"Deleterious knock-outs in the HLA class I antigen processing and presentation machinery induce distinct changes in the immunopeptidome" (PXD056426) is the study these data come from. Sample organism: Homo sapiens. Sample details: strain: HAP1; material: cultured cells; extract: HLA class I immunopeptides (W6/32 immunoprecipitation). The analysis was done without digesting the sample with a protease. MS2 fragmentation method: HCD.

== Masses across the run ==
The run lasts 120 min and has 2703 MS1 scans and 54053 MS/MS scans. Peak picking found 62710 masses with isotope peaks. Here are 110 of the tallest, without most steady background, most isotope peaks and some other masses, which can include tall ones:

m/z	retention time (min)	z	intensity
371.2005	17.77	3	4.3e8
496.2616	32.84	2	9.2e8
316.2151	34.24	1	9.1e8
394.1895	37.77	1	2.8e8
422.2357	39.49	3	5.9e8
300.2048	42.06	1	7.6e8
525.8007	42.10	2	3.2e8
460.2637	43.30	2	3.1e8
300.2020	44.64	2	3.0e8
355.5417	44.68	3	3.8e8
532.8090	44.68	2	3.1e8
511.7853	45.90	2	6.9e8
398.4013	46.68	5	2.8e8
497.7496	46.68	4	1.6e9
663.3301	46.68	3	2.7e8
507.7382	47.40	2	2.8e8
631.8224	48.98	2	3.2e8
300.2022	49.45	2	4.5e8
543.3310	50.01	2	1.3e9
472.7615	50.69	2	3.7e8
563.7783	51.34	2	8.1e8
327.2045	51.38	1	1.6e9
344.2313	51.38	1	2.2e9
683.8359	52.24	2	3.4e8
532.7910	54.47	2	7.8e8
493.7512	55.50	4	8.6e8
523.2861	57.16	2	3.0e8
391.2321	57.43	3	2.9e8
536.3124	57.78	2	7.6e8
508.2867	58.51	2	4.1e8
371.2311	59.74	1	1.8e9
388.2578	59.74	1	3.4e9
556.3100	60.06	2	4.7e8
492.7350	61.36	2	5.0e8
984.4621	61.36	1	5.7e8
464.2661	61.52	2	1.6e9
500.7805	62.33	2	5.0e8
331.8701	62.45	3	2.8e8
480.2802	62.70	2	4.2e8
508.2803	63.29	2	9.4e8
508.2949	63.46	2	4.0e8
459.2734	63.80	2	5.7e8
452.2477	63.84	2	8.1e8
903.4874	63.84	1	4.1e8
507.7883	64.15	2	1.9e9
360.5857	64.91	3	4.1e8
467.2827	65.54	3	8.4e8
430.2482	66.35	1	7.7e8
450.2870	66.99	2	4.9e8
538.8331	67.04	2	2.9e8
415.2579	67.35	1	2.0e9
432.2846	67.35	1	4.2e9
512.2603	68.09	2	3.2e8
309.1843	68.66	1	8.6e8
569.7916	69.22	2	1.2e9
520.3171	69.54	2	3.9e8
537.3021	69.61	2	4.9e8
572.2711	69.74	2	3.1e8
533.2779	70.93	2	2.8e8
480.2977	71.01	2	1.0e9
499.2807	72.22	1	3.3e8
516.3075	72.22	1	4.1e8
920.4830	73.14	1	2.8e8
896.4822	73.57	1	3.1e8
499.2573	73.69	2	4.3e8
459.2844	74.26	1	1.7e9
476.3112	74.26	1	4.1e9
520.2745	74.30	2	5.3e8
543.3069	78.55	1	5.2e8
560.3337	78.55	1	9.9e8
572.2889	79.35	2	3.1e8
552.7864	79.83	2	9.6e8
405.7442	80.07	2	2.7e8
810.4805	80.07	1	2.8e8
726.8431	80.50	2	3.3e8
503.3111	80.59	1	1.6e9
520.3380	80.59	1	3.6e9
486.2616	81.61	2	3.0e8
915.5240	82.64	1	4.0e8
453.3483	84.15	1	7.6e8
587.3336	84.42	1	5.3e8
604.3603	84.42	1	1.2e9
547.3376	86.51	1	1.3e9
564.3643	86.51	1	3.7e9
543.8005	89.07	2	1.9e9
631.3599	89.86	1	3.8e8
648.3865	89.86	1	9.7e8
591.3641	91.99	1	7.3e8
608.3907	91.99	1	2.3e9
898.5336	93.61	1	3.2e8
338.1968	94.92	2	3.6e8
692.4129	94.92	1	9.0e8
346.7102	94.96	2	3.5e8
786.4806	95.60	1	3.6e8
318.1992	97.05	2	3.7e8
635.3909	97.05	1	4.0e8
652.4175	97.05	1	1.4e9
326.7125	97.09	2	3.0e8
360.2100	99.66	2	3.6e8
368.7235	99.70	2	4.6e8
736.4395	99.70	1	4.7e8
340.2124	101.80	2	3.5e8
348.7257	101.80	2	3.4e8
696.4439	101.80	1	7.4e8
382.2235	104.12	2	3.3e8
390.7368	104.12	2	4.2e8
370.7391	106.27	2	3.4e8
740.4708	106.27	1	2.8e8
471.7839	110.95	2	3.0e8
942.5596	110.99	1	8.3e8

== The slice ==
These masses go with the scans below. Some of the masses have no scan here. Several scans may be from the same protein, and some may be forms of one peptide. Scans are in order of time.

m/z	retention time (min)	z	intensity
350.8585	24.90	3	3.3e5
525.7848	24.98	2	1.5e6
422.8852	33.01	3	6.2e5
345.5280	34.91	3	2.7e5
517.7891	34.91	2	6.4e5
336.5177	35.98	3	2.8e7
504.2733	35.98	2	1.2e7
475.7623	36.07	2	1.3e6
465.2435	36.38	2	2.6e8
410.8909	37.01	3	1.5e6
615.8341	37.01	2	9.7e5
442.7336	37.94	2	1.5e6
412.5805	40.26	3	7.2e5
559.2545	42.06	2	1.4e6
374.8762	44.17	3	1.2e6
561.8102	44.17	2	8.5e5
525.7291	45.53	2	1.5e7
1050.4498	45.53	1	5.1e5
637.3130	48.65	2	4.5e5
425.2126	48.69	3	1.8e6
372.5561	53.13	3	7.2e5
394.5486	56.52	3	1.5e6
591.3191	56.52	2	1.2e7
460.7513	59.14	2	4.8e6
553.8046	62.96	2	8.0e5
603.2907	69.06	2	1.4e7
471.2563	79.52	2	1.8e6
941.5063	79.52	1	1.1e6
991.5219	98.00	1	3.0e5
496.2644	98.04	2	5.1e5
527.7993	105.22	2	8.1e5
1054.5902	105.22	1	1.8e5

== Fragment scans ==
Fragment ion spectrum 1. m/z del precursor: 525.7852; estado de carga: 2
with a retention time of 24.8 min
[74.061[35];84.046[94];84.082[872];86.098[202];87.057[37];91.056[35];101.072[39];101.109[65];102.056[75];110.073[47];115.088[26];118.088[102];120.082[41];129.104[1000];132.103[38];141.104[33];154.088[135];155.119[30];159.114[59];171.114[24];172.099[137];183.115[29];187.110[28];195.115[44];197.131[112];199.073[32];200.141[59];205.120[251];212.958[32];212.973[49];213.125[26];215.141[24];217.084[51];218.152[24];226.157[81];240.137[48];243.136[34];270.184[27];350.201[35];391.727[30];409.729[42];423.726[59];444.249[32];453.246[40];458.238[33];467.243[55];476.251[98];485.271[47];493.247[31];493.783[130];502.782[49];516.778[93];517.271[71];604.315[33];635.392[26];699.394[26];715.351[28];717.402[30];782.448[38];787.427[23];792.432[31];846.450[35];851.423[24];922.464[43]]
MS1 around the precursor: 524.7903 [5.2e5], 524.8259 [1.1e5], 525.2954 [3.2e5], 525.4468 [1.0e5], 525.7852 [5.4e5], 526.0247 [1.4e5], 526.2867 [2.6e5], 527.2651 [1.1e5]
Fragment assignments: 118.088 (y1), 205.120 (y2), 851.423 (y7), 922.464 (y8), 200.141 (b2), 604.315 (b5), 717.402 (b6), 846.450 (b7), 423.726 (b7++), 467.243 (b8++), 187.110 (y2-H2O), 787.427 (y7-CH4SO), 183.115 (b2-NH3), 699.394 (b6-H2O), 350.201 (b6-H2O++), 782.448 (b7-CH4SO), 458.238 (b8-H2O++), 101.109 (a1), 493.783 (parent-CH4SO++), 516.778 (parent-H2O++), 517.271 (parent-NH3++), 84.046 (Imm-E-H2O), 84.082 (Imm-K-NH3), 86.098 (Imm-L/I), 102.056 (Imm-E)
Match: KAM[Oxidation]EKLESV
Confidence in the match: confident, 99%
Protein: Structural maintenance of chromosomes protein 1A (SMC1A, Q14683)

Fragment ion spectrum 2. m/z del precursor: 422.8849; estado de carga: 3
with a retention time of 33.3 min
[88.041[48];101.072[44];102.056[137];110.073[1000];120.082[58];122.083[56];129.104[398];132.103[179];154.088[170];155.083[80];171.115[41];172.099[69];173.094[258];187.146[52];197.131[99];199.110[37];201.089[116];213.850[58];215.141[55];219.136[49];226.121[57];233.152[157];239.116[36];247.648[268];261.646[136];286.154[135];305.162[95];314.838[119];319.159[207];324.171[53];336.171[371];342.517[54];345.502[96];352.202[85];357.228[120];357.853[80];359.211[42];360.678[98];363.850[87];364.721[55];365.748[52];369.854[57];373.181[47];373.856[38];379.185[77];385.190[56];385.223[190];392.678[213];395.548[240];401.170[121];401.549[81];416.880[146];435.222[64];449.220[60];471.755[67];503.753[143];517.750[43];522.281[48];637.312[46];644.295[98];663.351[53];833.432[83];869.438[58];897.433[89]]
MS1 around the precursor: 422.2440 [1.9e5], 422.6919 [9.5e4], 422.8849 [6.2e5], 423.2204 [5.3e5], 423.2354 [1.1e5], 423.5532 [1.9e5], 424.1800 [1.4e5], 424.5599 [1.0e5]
Fragment assignments: 132.103 (y1), 233.152 (y2), 373.181 (y6++), 286.154 (b2), 385.223 (b3), 522.281 (b4), 261.646 (b4++), 637.312 (b5), 319.159 (b5++), 392.678 (b6++), 897.433 (b7), 449.220 (b7++), 517.750 (b8++), 215.141 (y2-H2O), 352.202 (y3-H2O), 833.432 (b7-CH4SO), 357.228 (a3), 869.438 (a7), 401.549 (parent-CH4SO+++), 416.880 (parent-H2O+++), 88.041 (Imm-D), 102.056 (Imm-E), 110.073 (Imm-H)
Match: REVHDM[Oxidation]LHTL
Confidence in the match: confident, 99%
Protein: Ubiquinone biosynthesis protein COQ4 homolog, mitochondrial (COQ4, Q9Y3A0)

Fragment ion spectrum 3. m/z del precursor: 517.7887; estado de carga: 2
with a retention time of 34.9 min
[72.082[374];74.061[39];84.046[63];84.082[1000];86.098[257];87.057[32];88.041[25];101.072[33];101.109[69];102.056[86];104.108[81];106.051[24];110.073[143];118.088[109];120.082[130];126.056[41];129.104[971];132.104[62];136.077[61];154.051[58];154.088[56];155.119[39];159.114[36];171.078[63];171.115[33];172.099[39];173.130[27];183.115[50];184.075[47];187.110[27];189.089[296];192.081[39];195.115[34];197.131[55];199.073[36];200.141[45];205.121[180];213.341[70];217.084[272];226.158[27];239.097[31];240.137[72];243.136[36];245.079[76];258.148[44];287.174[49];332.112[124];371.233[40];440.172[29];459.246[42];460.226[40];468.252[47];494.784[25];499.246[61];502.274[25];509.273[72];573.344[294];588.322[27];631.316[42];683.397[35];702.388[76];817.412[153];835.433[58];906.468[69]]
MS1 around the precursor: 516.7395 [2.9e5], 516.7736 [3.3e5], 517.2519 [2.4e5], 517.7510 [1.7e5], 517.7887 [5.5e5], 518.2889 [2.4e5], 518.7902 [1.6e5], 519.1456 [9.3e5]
Compared with scan 1, the neutral mass is about 15.99 Da lighter. Shared peaks include that scan's b2, y1 and y2. Moved by the same mass, divided by the ion's charge: scan 1's b5 to 588.322, b8++ to 459.246, y7 to 835.433, y8 to 906.468.
Fragment assignments: 118.088 (y1), 205.121 (y2), 835.433 (y7), 906.468 (y8), 200.141 (b2), 460.226 (b4), 588.322 (b5), 459.246 (b8++), 187.110 (y2-H2O), 817.412 (y7-H2O), 183.115 (b2-NH3), 683.397 (b6-H2O), 101.109 (a1), 509.273 (parent-NH3++), 371.233 (internal EKL), 502.274 (internal MEKL), 72.082 (Imm-V), 84.046 (Imm-E-H2O), 84.082 (Imm-K-NH3), 86.098 (Imm-L/I), 102.056 (Imm-E)
Match: KAMEKLESV
Confidence in the match: confident, 99%
Protein: Structural maintenance of chromosomes protein 1A (SMC1A, Q14683)

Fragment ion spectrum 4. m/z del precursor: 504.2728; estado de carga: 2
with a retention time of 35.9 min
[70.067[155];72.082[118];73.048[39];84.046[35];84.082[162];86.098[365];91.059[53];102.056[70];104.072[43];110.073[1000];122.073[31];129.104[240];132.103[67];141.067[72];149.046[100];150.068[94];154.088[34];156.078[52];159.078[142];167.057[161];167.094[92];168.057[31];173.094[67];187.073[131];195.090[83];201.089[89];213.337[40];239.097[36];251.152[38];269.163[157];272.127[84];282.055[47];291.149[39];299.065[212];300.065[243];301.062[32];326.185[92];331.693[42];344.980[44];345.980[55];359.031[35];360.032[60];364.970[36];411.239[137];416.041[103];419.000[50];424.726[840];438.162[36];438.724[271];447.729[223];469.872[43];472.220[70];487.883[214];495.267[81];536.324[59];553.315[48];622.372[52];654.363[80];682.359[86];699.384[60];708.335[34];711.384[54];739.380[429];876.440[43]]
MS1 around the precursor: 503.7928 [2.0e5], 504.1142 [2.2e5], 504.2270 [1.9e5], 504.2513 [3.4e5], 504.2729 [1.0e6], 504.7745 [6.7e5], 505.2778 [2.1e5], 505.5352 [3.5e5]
Fragment assignments: 132.103 (y1), 269.163 (y2), 326.185 (y3), 536.324 (y5), 411.239 (y7++), 187.073 (b2), 472.220 (b4), 682.359 (b6), 739.380 (b7), 876.440 (b8), 438.724 (b8++), 251.152 (y2-H2O), 159.078 (a2), 654.363 (a6), 711.384 (a7), 495.267 (parent-H2O++), 167.094 (internal GH-CO), 195.090 (internal GH), 70.067 (Imm-P), 84.046 (Imm-E-H2O), 86.098 (Imm-L/I), 102.056 (Imm-E), 110.073 (Imm-H)
Match: GEERPIGHL
Confidence in the match: confident, 99%
Protein: Chondroitin sulfate synthase 2 (CHPF, Q8IZ52)

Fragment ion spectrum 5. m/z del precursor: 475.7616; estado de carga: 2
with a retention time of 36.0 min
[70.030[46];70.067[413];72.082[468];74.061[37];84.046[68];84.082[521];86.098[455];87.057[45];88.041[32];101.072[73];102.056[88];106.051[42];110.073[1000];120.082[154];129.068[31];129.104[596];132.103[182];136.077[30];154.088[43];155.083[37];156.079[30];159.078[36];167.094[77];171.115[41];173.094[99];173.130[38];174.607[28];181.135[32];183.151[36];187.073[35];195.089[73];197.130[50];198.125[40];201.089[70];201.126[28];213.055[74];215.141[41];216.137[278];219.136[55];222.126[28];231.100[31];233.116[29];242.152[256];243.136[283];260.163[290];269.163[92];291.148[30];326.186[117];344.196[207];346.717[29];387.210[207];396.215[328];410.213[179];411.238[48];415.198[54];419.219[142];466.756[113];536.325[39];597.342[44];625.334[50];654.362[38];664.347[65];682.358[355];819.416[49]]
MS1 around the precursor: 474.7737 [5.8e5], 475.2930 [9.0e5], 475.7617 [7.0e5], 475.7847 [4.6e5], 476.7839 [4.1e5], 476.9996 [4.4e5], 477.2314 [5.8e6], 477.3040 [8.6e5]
Compared with scan 4, this peptide measures about 57.02 Da lighter. The peaks in common include that scan's y1, y2, y3, y5 and y7++. Moved by the same mass, divided by the ion's charge: scan 4's b4 to 415.198 (b3 here), b6 to 625.334 (b5 here), b7 to 682.358 (b6 here), b8 to 819.416 (b7 here), b8++ to 410.213 (b7++ here).
Fragment assignments: 132.103 (y1), 269.163 (y2), 326.186 (y3), 536.325 (y5), 346.717 (y6++), 411.238 (y7++), 415.198 (b3), 625.334 (b5), 682.358 (b6), 819.416 (b7), 410.213 (b7++), 664.347 (b6-H2O), 102.056 (a1), 231.100 (a2), 597.342 (a5), 654.362 (a6), 466.756 (parent-H2O++), 167.094 (internal GH-CO), 171.115 (internal IG), 195.089 (internal GH), 70.067 (Imm-P), 84.046 (Imm-E-H2O), 86.098 (Imm-L/I), 110.073 (Imm-H)
Match: EERPIGHL
Confidence in the match: confident, 99%
Protein: Chondroitin sulfate synthase 2 (CHPF, Q8IZ52)

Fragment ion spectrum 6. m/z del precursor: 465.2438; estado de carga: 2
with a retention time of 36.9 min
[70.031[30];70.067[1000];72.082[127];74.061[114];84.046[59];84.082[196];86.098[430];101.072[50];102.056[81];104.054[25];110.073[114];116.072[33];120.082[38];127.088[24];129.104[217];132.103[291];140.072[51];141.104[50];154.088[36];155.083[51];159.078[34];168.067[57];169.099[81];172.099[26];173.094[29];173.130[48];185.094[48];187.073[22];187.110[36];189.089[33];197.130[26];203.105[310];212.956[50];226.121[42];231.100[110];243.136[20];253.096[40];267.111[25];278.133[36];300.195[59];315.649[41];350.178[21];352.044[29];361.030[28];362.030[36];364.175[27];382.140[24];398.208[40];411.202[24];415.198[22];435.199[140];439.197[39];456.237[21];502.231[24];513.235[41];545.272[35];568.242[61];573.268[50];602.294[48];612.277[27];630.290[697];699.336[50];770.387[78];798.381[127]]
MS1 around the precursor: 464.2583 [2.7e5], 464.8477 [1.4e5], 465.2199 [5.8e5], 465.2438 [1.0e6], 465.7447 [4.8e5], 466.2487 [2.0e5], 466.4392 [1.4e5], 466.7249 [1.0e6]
Fragment assignments: 132.103 (y1), 300.195 (y3), 502.231 (b4), 573.268 (b5), 630.290 (b6), 315.649 (b6++), 798.381 (b8), 278.133 (b5-H2O++), 612.277 (b6-H2O), 189.089 (a2), 545.272 (a5), 602.294 (a6), 770.387 (a8), 456.237 (parent-H2O++), 141.104 (internal AP-CO), 169.099 (internal AP), 226.121 (internal GAP), 415.198 (internal EER), 70.067 (Imm-P), 84.046 (Imm-E-H2O), 86.098 (Imm-L/I), 102.056 (Imm-E)
Match: SEERAGAPL
Confidence in the match: unlikely, 35%
Could also be: SEERAGPAL, unlikely, 25%; TASQNGAPAL, unlikely, 5%; other, unlikely, 35%
Protein: T-box transcription factor TBX2 (TBX2, Q13207), if the peptide is right

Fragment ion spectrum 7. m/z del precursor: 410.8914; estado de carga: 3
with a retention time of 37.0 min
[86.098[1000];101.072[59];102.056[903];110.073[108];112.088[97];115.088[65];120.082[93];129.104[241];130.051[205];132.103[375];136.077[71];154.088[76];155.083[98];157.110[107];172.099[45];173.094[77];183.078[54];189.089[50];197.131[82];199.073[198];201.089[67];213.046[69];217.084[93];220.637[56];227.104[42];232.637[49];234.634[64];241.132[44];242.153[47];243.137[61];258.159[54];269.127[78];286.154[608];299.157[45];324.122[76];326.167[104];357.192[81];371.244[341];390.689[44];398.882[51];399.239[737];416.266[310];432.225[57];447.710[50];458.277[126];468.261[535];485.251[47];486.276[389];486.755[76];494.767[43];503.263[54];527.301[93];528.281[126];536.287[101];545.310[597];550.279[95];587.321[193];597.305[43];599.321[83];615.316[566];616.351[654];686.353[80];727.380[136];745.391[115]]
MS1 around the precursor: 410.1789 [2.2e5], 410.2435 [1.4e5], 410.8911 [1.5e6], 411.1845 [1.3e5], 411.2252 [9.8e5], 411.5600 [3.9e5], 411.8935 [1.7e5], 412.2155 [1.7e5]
Fragment assignments: 132.103 (y1), 416.266 (y3), 545.310 (y4), 616.351 (y5), 745.391 (y6), 286.154 (b2), 399.239 (b3), 486.276 (b4), 615.316 (b5), 686.353 (b6), 550.279 (b9++), 242.153 (y2-H2O), 243.137 (y2-NH3), 527.301 (y4-H2O), 528.281 (y4-NH3), 599.321 (y5-NH3), 727.380 (y6-H2O), 269.127 (b2-NH3), 468.261 (b4-H2O), 234.634 (b4-H2O++), 597.305 (b5-H2O), 299.157 (b5-H2O++), 258.159 (a2), 371.244 (a3), 458.277 (a4), 587.321 (a5), 173.094 (internal EA-CO), 183.078 (internal EA-H2O), 189.089 (internal SE-CO), 199.073 (internal SE-H2O), 201.089 (internal EA), 217.084 (internal SE), 357.192 (internal AER), 485.251 (internal AERQ), 86.098 (Imm-L/I), 101.072 (Imm-Q), 102.056 (Imm-E), 112.088 (Imm-R-NH3)
Match: RELSEAERQL
Confidence in the match: confident, 99%
Protein: Speckle targeted PIP5K1A-regulated poly(A) polymerase (TUT1, Q9H6E5)

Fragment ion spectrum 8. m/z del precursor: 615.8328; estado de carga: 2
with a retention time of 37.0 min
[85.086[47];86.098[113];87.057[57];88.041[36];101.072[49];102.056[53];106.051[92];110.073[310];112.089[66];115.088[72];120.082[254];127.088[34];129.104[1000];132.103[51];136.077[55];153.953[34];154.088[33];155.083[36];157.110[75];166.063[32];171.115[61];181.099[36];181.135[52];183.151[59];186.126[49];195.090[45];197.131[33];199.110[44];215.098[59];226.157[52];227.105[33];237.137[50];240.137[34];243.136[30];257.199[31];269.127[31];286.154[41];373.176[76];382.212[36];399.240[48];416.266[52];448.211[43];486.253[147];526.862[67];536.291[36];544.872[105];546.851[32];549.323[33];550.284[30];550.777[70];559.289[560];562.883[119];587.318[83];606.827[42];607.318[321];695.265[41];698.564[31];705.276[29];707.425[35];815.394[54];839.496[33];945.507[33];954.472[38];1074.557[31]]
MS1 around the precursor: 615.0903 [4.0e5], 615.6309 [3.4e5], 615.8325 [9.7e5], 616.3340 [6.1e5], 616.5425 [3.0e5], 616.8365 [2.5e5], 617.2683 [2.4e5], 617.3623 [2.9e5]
The same neutral mass as scan 7, at another charge and at about the same time. Shared peaks include scan 7's b2, b3, b9++, y1 and y3.
Fragment assignments: 132.103 (y1), 416.266 (y3), 945.507 (y8), 1074.557 (y9), 286.154 (b2), 399.240 (b3), 815.394 (b7), 486.253 (b8++), 550.284 (b9++), 243.136 (y2-NH3), 269.127 (b2-NH3), 382.212 (b3-NH3), 954.472 (b8-NH3), 606.827 (parent-H2O++), 607.318 (parent-NH3++), 86.098 (Imm-L/I), 101.072 (Imm-Q), 102.056 (Imm-E), 112.089 (Imm-R-NH3)
Match: RELSEAERQL
Confidence in the match: confident, 99%
Protein: Speckle targeted PIP5K1A-regulated poly(A) polymerase (TUT1, Q9H6E5)

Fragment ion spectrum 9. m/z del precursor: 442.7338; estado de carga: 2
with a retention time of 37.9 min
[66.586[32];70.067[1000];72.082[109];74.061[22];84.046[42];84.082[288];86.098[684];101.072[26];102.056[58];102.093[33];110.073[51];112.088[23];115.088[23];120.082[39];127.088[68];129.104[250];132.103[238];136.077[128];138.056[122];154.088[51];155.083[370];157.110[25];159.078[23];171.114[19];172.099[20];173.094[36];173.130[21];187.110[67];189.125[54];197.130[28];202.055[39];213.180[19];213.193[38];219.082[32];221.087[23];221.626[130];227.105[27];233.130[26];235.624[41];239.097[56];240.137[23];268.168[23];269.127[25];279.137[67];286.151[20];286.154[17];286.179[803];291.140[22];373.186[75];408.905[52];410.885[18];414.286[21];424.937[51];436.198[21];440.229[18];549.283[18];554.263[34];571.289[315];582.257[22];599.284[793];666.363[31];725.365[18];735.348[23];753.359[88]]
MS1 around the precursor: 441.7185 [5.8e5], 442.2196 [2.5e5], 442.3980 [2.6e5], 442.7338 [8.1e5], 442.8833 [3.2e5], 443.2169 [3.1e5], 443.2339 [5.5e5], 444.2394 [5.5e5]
Fragment assignments: 132.103 (y1), 189.125 (y2), 286.179 (y3), 286.151 (b2), 373.186 (b3), 235.624 (b4++), 599.284 (b5), 753.359 (b7), 171.114 (y2-H2O), 268.168 (y3-H2O), 269.127 (b2-NH3), 582.257 (b5-NH3), 291.140 (b5-H2O++), 735.348 (b7-H2O), 571.289 (a5), 725.365 (a7), 127.088 (internal PG-CO), 155.083 (internal PG), 227.105 (internal PE), 70.067 (Imm-P), 84.046 (Imm-E-H2O), 86.098 (Imm-L/I), 102.056 (Imm-E), 112.088 (Imm-R-NH3)
Match: RESPEPGL
Confidence in the match: probable, 95%
Could also be: DGLQGQPGL, unlikely, 5%
The evidence is split between these peptides.
Protein: TBC1 domain family member 4 (TBC1D4, O60343)

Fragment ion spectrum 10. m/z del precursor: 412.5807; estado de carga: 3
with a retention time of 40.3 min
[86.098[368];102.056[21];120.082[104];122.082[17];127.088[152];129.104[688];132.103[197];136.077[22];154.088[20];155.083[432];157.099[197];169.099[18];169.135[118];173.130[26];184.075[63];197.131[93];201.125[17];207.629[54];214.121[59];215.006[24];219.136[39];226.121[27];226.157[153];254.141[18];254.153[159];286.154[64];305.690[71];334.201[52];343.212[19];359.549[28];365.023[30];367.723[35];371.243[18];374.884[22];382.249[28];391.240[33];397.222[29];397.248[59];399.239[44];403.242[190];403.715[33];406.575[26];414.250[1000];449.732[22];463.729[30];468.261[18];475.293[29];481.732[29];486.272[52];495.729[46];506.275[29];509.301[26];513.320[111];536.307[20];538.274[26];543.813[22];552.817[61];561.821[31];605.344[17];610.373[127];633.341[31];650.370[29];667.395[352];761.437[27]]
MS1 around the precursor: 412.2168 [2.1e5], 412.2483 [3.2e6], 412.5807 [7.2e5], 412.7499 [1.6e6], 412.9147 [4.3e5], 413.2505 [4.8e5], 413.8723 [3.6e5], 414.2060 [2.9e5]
Fragment assignments: 132.103 (y1), 219.136 (y2), 475.293 (y5), 286.154 (b2), 399.239 (b3), 486.272 (b4), 633.341 (b5), 761.437 (b6), 509.301 (b9++), 552.817 (b10++), 201.125 (y2-H2O), 468.261 (b4-H2O), 543.813 (b10-H2O++), 371.243 (a3), 605.344 (a5), 406.575 (parent-H2O+++), 86.098 (Imm-L/I), 102.056 (Imm-E), 120.082 (Imm-F)
Match: RELSFKKGASL
Confidence in the match: confident, 99%
Protein: SLIT-ROBO Rho GTPase-activating protein 1 (SRGAP1, Q7Z6B7) (or a close relative)
Further peaks fit a co-eluting peptide: GVGPVPARA (2+, m/z 412.25): 157.099 (b2), 214.121 (b3), 414.250 (y4), 513.320 (y5), 610.373 (y6), 667.395 (y7)

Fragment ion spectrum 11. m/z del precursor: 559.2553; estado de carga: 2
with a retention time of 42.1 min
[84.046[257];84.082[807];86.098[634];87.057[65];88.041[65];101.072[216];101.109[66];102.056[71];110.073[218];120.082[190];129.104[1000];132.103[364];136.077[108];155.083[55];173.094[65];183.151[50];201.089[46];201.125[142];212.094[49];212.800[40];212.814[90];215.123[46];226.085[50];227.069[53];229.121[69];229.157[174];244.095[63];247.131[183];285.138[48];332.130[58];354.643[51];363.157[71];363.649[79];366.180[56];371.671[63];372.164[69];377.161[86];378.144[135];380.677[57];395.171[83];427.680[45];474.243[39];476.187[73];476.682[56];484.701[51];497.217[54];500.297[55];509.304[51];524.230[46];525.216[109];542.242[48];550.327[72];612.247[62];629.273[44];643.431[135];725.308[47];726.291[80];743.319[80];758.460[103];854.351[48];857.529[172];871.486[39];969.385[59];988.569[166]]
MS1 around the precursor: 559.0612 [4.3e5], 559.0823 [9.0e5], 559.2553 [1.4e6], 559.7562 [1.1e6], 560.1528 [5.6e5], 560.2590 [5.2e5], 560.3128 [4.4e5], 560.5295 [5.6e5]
Fragment assignments: 132.103 (y1), 247.131 (y2), 395.171 (b3), 542.242 (b4), 629.273 (b5), 743.319 (b6), 372.164 (b6++), 229.121 (y2-H2O), 377.161 (b3-H2O), 378.144 (b3-NH3), 524.230 (b4-H2O), 525.216 (b4-NH3), 612.247 (b5-NH3), 725.308 (b6-H2O), 726.291 (b6-NH3), 363.157 (b6-H2O++), 363.649 (b6-NH3++), 854.351 (b7-NH3), 427.680 (b7-NH3++), 969.385 (b8-NH3), 484.701 (b8-H2O++), 101.072 (a1), 84.046 (Imm-E-H2O), 86.098 (Imm-L/I), 87.057 (Imm-N), 88.041 (Imm-D), 102.056 (Imm-E), 110.073 (Imm-H), 120.082 (Imm-F)
Match: QEHFSNQDL
Confidence in the match: confident, 99%
Protein: BRCA1-A complex subunit Abraxas 1 (ABRAXAS1, Q6UWZ7)

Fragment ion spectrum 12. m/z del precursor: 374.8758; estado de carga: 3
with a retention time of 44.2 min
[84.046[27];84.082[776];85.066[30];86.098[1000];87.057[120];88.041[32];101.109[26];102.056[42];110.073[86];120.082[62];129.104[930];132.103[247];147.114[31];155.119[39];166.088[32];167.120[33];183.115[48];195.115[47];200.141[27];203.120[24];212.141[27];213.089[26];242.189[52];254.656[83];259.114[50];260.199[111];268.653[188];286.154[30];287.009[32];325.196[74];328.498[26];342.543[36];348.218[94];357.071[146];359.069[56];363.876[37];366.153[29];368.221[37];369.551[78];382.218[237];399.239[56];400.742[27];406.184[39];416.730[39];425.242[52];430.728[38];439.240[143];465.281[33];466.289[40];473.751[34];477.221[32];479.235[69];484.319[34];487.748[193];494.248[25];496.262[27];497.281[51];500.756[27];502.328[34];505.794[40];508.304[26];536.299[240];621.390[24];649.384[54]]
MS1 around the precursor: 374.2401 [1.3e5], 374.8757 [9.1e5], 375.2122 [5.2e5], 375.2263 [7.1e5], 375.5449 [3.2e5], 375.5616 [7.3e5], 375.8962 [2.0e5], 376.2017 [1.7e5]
Fragment assignments: 132.103 (y1), 286.154 (b2), 399.239 (b3), 536.299 (b4), 268.653 (b4++), 649.384 (b5), 325.196 (b5++), 382.218 (b6++), 439.240 (b7++), 496.262 (b8++), 430.728 (b7-NH3++), 487.748 (b8-NH3++), 508.304 (a4), 621.390 (a5), 479.235 (internal HLNN), 84.046 (Imm-E-H2O), 86.098 (Imm-L/I), 87.057 (Imm-N), 102.056 (Imm-E), 110.073 (Imm-H)
Match: RELHLNNNL
Confidence in the match: confident, 99%
Protein: CCR4-NOT transcription complex subunit 6 (CNOT6, Q9ULM6)

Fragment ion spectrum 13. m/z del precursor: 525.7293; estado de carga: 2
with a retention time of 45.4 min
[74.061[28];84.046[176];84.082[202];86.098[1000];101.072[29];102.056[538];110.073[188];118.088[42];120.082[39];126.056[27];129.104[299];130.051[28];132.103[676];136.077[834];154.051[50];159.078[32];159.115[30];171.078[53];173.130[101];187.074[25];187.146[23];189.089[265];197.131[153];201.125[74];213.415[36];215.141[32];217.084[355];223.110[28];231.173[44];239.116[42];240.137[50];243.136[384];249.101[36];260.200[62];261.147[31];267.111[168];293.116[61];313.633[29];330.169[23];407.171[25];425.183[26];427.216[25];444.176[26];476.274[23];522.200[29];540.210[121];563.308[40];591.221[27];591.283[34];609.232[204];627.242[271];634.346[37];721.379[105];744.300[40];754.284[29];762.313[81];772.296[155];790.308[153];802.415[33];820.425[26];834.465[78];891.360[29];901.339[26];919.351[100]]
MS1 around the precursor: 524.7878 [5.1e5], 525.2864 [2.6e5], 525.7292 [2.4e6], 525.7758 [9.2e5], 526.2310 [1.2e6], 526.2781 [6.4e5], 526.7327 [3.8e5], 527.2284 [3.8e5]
Fragment assignments: 132.103 (y1), 261.147 (y2), 267.111 (b2), 425.183 (b4), 540.210 (b5), 627.242 (b6), 790.308 (b7), 919.351 (b8), 243.136 (y2-H2O), 249.101 (b2-H2O), 407.171 (b4-H2O), 522.200 (b5-H2O), 609.232 (b6-H2O), 772.296 (b7-H2O), 901.339 (b8-H2O), 239.116 (a2), 762.313 (a7), 891.360 (a8), 159.078 (internal GT), 187.074 (internal EG), 189.089 (internal TD-CO), 217.084 (internal TD), 293.116 (internal YE), 74.061 (Imm-T), 84.046 (Imm-E-H2O), 86.098 (Imm-L/I), 102.056 (Imm-E), 110.073 (Imm-H), 136.077 (Imm-Y)
Match: HEGTDSYEL
Confidence in the match: confident, 99%
Protein: V-type proton ATPase subunit D (ATP6V1D, Q9Y5K8)

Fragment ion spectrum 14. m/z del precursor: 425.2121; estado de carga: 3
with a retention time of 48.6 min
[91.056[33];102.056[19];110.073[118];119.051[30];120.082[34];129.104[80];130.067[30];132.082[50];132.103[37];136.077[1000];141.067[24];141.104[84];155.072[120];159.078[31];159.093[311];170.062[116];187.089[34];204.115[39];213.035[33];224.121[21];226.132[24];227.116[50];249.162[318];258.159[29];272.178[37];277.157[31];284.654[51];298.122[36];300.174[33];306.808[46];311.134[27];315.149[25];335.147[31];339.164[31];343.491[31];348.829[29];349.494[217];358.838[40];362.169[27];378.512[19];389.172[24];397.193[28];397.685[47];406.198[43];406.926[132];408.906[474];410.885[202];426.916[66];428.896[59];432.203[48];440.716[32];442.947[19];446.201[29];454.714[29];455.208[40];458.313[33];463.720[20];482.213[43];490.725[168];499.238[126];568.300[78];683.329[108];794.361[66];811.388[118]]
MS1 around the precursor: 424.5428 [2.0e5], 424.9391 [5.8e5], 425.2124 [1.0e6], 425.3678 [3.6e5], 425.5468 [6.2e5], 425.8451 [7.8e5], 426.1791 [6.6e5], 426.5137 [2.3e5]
Fragment assignments: 227.116 (y2), 568.300 (y5), 284.654 (y5++), 683.329 (y6), 811.388 (y7), 406.198 (y7++), 499.238 (y8++), 277.157 (b2), 794.361 (y7-NH3), 397.193 (y7-H2O++), 397.685 (y7-NH3++), 490.725 (y8-NH3++), 249.162 (a2), 272.178 (internal LW-CO), 300.174 (internal LW), 315.149 (internal WQ), 110.073 (Imm-H), 136.077 (Imm-Y), 159.093 (Imm-W)
Match: YLWQDNRAHA
Confidence in the match: confident, 99%
Protein: Polypeptide N-acetylgalactosaminyltransferase 16 (GALNT16, Q8N428)

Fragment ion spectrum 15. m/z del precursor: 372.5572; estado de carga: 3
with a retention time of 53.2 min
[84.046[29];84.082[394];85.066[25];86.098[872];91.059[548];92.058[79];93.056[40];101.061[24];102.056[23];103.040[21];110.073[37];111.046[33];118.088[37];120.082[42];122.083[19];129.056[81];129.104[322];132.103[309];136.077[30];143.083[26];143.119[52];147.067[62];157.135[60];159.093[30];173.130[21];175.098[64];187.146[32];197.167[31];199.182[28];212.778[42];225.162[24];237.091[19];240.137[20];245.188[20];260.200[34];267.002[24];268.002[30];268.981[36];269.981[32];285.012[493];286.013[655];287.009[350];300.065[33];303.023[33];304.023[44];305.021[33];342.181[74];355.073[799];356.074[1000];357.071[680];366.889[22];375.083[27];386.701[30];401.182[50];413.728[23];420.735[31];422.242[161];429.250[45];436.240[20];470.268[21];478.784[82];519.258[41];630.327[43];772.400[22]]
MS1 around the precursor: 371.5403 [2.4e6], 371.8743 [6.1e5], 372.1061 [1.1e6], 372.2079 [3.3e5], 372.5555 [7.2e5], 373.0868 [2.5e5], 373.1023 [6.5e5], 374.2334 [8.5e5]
Fragment assignments: 132.103 (y1), 245.188 (y2), 401.182 (b3), 630.327 (b5), 772.400 (b7), 386.701 (b7++), 436.240 (b8++), 342.181 (b6-H2O++), 84.046 (Imm-E-H2O), 84.082 (Imm-K-NH3), 86.098 (Imm-L/I), 102.056 (Imm-E)
Match: REDTKAAVLL
Confidence in the match: confident, 99%
Protein: ATP-dependent RNA helicase DDX54 (DDX54, Q8TDD1)

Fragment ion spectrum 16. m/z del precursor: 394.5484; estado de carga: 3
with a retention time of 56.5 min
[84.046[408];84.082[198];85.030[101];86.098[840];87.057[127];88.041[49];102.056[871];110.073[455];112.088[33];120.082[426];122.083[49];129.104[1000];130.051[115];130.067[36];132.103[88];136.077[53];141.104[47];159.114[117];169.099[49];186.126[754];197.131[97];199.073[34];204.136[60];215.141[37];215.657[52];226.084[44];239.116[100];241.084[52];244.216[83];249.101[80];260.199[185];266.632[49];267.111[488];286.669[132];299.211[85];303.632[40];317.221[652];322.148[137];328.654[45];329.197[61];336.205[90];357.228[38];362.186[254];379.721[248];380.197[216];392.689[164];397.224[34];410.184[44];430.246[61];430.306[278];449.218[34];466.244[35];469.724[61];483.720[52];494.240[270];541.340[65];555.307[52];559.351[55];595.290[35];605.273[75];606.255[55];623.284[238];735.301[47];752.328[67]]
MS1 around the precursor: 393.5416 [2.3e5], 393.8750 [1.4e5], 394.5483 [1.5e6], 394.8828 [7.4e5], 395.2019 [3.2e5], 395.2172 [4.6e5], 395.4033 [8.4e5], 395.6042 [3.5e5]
Fragment assignments: 132.103 (y1), 260.199 (y2), 317.221 (y3), 159.114 (y3++), 430.306 (y4), 215.657 (y4++), 559.351 (y5), 267.111 (b2), 380.197 (b3), 494.240 (b4), 623.284 (b5), 752.328 (b6), 299.211 (y3-H2O), 541.340 (y5-H2O), 249.101 (b2-H2O), 362.186 (b3-H2O), 605.273 (b5-H2O), 606.255 (b5-NH3), 303.632 (b5-NH3++), 735.301 (b6-NH3), 239.116 (a2), 466.244 (a4), 595.290 (a5), 186.126 (internal GK), 84.046 (Imm-E-H2O), 84.082 (Imm-K-NH3), 86.098 (Imm-L/I), 87.057 (Imm-N), 102.056 (Imm-E), 110.073 (Imm-H)
Match: HELNEEIGKL
Confidence in the match: confident, 99%
Protein: Putative RNA-binding protein Luc7-like 2 (LUC7L2, Q9Y383) (or a close relative)

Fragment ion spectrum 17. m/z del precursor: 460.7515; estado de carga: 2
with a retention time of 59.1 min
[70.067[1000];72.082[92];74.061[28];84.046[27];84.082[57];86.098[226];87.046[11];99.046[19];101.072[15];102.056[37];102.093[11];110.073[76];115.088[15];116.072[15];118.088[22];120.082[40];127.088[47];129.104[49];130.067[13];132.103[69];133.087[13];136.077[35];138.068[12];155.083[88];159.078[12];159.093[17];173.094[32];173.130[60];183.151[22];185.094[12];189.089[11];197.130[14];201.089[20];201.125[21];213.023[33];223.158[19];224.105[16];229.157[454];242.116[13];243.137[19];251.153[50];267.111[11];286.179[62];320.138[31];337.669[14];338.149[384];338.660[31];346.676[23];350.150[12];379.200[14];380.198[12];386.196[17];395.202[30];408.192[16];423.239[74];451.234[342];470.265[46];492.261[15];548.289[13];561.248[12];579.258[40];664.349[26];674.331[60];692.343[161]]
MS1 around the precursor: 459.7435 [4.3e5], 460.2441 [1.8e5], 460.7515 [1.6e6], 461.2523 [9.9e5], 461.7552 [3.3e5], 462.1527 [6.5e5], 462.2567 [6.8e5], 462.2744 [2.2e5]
Fragment assignments: 132.103 (y1), 229.157 (y2), 286.179 (y3), 470.265 (y5), 201.089 (b2), 338.149 (b3), 451.234 (b4), 548.289 (b5), 692.343 (b7), 346.676 (b7++), 395.202 (b8++), 320.138 (b3-H2O), 674.331 (b7-H2O), 337.669 (b7-H2O++), 386.196 (b8-H2O++), 173.094 (a2), 423.239 (a4), 664.349 (a7), 127.088 (internal GP-CO), 155.083 (internal GP), 185.094 (internal PS), 223.158 (internal HI-CO), 224.105 (internal PSG-H2O), 242.116 (internal PSG), 251.153 (internal HI), 267.111 (internal EH), 380.198 (internal EHI), 70.067 (Imm-P), 84.046 (Imm-E-H2O), 86.098 (Imm-L/I), 102.056 (Imm-E), 110.073 (Imm-H)
Match: AEHIPSGPL
Confidence in the match: confident, 99%
Protein: Protein PRRC2C (PRRC2C, Q9Y520)

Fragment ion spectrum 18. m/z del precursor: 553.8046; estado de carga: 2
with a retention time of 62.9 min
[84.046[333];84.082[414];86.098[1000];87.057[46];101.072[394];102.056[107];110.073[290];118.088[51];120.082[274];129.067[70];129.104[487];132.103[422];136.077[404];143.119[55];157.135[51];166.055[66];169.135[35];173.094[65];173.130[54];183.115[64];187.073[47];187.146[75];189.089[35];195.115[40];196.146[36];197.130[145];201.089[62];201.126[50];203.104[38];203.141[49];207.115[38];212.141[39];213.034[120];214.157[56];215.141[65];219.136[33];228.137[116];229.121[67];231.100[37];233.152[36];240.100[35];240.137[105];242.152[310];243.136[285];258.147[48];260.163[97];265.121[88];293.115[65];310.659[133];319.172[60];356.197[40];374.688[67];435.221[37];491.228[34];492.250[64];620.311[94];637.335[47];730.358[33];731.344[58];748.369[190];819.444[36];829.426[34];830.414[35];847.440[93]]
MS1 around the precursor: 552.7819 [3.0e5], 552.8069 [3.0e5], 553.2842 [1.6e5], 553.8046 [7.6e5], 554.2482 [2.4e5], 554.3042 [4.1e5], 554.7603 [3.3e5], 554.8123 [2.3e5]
Fragment assignments: 132.103 (y1), 260.163 (y2), 258.147 (b2), 492.250 (b4), 620.311 (b5), 310.659 (b5++), 748.369 (b6), 374.688 (b6++), 847.440 (b7), 242.152 (y2-H2O), 243.136 (y2-NH3), 240.137 (b2-H2O), 730.358 (b6-H2O), 731.344 (b6-NH3), 829.426 (b7-H2O), 830.414 (b7-NH3), 819.444 (a7), 356.197 (internal QQV), 491.228 (internal SFQQ), 84.046 (Imm-E-H2O), 84.082 (Imm-K-NH3), 86.098 (Imm-L/I), 101.072 (Imm-Q), 102.056 (Imm-E), 120.082 (Imm-F)
Match: KESFQQVQL
Confidence in the match: confident, 99%
Protein: Golgin subfamily A member 8T (GOLGA8T, H3BQL2) (or a close relative)

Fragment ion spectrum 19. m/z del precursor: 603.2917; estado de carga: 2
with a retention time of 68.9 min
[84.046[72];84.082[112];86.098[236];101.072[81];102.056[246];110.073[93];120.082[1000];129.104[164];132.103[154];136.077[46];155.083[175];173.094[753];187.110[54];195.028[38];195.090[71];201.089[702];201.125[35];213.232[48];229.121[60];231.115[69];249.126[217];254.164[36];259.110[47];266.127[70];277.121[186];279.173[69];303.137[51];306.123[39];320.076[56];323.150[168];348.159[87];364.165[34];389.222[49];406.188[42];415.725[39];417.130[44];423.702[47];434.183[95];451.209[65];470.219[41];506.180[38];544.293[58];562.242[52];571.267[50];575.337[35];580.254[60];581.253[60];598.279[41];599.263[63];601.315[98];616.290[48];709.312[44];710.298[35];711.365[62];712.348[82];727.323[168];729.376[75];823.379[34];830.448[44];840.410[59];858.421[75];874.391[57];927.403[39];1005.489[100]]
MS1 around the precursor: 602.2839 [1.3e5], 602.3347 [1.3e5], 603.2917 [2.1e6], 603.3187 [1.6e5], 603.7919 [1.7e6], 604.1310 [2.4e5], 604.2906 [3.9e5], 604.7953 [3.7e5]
Fragment assignments: 132.103 (y1), 279.173 (y2), 544.293 (y4), 601.315 (y5), 729.376 (y6), 858.421 (y7), 1005.489 (y8), 201.089 (b2), 348.159 (b3), 927.403 (b8), 389.222 (y3-H2O), 712.348 (y6-NH3), 840.410 (y7-H2O), 173.094 (a2), 195.090 (internal GH), 249.126 (internal EF-CO), 259.110 (internal EF-H2O), 266.127 (internal HQ), 277.121 (internal EF), 323.150 (internal QGH), 451.209 (internal QGHQ), 470.219 (internal GHQF), 84.046 (Imm-E-H2O), 86.098 (Imm-L/I), 101.072 (Imm-Q), 102.056 (Imm-E), 110.073 (Imm-H), 120.082 (Imm-F)
Match: AEFEQGHQFL
Confidence in the match: confident, 99%
Protein: Tripartite motif-containing protein 26 (TRIM26, Q12899)

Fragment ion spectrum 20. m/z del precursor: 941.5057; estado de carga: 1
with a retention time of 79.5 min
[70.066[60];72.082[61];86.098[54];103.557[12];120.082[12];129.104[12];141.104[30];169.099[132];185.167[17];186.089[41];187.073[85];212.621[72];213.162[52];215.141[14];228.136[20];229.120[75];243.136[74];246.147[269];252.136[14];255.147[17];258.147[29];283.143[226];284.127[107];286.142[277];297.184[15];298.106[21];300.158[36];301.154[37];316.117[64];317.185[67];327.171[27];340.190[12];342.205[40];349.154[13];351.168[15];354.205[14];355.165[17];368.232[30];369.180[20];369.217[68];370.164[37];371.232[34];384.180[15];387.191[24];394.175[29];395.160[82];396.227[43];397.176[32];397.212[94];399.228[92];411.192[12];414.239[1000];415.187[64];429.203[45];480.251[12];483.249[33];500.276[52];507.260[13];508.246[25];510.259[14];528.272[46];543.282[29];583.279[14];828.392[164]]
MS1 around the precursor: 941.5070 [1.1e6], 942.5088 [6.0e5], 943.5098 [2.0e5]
Fragment assignments: 246.147 (y2), 317.185 (y3), 414.239 (y4), 543.282 (y5), 187.073 (b2), 286.142 (b3), 399.228 (b4), 528.272 (b5), 228.136 (y2-H2O), 396.227 (y4-H2O), 397.212 (y4-NH3), 510.259 (b5-H2O), 258.147 (a3), 371.232 (a4), 500.276 (a5), 141.104 (internal PA-CO), 169.099 (internal PA), 185.167 (internal VL-CO), 186.089 (internal AN), 213.162 (internal VL), 215.141 (internal LE-CO), 229.120 (internal EV), 243.136 (internal LE), 283.143 (internal PAN), 340.190 (internal LEP), 342.205 (internal EVL), 70.066 (Imm-P), 72.082 (Imm-V), 86.098 (Imm-L/I)
Match: GEVLEPANL
Confidence in the match: confident, 99%
Protein: V-type proton ATPase subunit D (ATP6V1D, Q9Y5K8)

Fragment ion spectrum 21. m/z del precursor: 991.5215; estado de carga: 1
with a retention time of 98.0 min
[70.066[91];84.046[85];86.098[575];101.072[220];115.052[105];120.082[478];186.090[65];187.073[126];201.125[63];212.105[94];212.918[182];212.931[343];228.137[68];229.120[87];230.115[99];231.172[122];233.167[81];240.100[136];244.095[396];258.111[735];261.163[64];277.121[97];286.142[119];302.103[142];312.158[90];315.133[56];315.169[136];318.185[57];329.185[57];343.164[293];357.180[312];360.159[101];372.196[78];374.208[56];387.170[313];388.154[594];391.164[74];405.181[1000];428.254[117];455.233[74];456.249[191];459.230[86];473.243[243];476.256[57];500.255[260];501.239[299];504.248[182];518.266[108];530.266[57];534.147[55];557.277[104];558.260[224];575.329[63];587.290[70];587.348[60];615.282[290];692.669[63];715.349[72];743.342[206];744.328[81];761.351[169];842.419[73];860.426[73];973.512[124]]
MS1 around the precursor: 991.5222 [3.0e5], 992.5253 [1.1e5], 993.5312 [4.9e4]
Fragment assignments: 231.172 (y2), 587.348 (y6), 258.111 (b2), 405.181 (b3), 518.266 (b4), 761.351 (b7), 860.426 (b8), 456.249 (y5-H2O), 500.255 (b4-H2O), 501.239 (b4-NH3), 557.277 (b5-H2O), 558.260 (b5-NH3), 615.282 (b6-NH3), 743.342 (b7-H2O), 744.328 (b7-NH3), 842.419 (b8-H2O), 101.072 (a1), 230.115 (a2), 973.512 (parent-H2O), 115.052 (internal GG), 187.073 (internal GE), 201.125 (internal EV-CO), 228.137 (internal LGG), 229.120 (internal EV), 233.167 (internal FL-CO), 244.095 (internal GGE), 261.163 (internal FL), 277.121 (internal EF), 286.142 (internal GEV), 318.185 (internal FLG), 343.164 (internal GGEV), 357.180 (internal LGGE), 84.046 (Imm-E-H2O), 86.098 (Imm-L/I), 120.082 (Imm-F)
Match: QEFLGGEVL
Confidence in the match: confident, 99%
Protein: Unconventional myosin-XIX (MYO19, Q96H55)

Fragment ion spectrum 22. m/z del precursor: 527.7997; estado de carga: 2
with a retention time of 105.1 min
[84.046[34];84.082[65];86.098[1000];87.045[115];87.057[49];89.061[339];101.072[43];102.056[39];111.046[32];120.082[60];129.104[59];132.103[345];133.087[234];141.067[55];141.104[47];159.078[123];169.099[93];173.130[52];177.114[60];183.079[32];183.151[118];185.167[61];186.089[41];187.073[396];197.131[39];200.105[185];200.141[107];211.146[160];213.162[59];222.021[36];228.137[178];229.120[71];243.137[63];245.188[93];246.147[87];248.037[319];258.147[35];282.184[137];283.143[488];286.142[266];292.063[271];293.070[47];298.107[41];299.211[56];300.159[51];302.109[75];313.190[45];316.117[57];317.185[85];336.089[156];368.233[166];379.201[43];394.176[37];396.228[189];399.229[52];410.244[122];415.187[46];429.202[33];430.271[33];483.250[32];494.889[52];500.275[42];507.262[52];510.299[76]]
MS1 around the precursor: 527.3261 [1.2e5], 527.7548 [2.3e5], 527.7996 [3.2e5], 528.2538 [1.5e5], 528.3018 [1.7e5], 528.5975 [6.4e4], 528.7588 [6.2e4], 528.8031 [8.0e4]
Compared with scan 20, the neutral mass is about 113.09 Da heavier. The peaks in common include scan 20's b2, b3 and b4. Shifted by that mass: scan 20's y3 to 430.271 (y4 here).
Fragment assignments: 132.103 (y1), 245.188 (y2), 430.271 (y4), 187.073 (b2), 286.142 (b3), 399.229 (b4), 510.299 (y5-NH3), 159.078 (a2), 258.147 (a3), 283.143 (internal PAN), 396.228 (internal PANL), 84.046 (Imm-E-H2O), 86.098 (Imm-L/I), 87.057 (Imm-N), 102.056 (Imm-E)
Match: GEVLEPANLL
Confidence in the match: confident, 99%
Protein: V-type proton ATPase subunit D (ATP6V1D, Q9Y5K8)

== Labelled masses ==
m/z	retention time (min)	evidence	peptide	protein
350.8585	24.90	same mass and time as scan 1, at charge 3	KAM[Oxidation]EKLESV	SMC1A
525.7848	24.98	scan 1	KAM[Oxidation]EKLESV	SMC1A
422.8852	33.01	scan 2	REVHDM[Oxidation]LHTL	COQ4
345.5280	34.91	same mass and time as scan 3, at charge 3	KAMEKLESV	SMC1A
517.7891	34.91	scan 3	KAMEKLESV	SMC1A
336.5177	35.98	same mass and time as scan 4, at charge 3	GEERPIGHL	CHPF
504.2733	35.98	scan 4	GEERPIGHL	CHPF
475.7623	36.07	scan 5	EERPIGHL	CHPF
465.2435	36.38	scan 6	SEERAGAPL (only a guess)	TBX2, if the peptide is right
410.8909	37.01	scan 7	RELSEAERQL	TUT1
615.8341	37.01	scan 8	RELSEAERQL	TUT1
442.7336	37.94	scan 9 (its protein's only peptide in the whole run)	RESPEPGL	TBC1D4 (rests on one peptide)
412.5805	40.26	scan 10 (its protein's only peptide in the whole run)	RELSFKKGASL	SRGAP1 (or a close relative) (rests on one peptide)
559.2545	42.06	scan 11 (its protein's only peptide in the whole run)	QEHFSNQDL	ABRAXAS1 (rests on one peptide)
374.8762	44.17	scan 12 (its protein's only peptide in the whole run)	RELHLNNNL	CNOT6 (rests on one peptide)
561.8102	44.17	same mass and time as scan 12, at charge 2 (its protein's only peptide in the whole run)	RELHLNNNL	CNOT6 (rests on one peptide)
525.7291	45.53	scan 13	HEGTDSYEL	ATP6V1D
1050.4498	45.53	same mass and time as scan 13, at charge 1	HEGTDSYEL	ATP6V1D
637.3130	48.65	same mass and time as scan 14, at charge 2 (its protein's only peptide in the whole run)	YLWQDNRAHA	GALNT16 (rests on one peptide)
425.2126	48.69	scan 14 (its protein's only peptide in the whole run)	YLWQDNRAHA	GALNT16 (rests on one peptide)
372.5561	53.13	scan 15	REDTKAAVLL	DDX54
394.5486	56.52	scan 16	HELNEEIGKL	LUC7L2 (or a close relative)
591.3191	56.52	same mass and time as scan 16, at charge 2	HELNEEIGKL	LUC7L2 (or a close relative)
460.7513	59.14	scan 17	AEHIPSGPL	PRRC2C
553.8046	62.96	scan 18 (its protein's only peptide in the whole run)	KESFQQVQL	GOLGA8T (or a close relative) (rests on one peptide)
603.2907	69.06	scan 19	AEFEQGHQFL	TRIM26
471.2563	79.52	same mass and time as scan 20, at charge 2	GEVLEPANL	ATP6V1D
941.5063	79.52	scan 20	GEVLEPANL	ATP6V1D
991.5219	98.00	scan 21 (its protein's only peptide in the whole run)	QEFLGGEVL	MYO19 (rests on one peptide)
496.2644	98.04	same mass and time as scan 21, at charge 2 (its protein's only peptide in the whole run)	QEFLGGEVL	MYO19 (rests on one peptide)
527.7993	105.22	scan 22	GEVLEPANLL	ATP6V1D
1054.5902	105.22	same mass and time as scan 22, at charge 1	GEVLEPANLL	ATP6V1D

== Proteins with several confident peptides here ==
- Scans 4 and 5: 2 peptides of Chondroitin sulfate synthase 2 (CHPF, Q8IZ52). These scans cover residues 169-177 of its 775 residues.
- Scans 13, 20 and 22: 3 peptides of V-type proton ATPase subunit D (ATP6V1D, Q9Y5K8). These scans cover residues 113-121 and 227-236 of its 247 residues.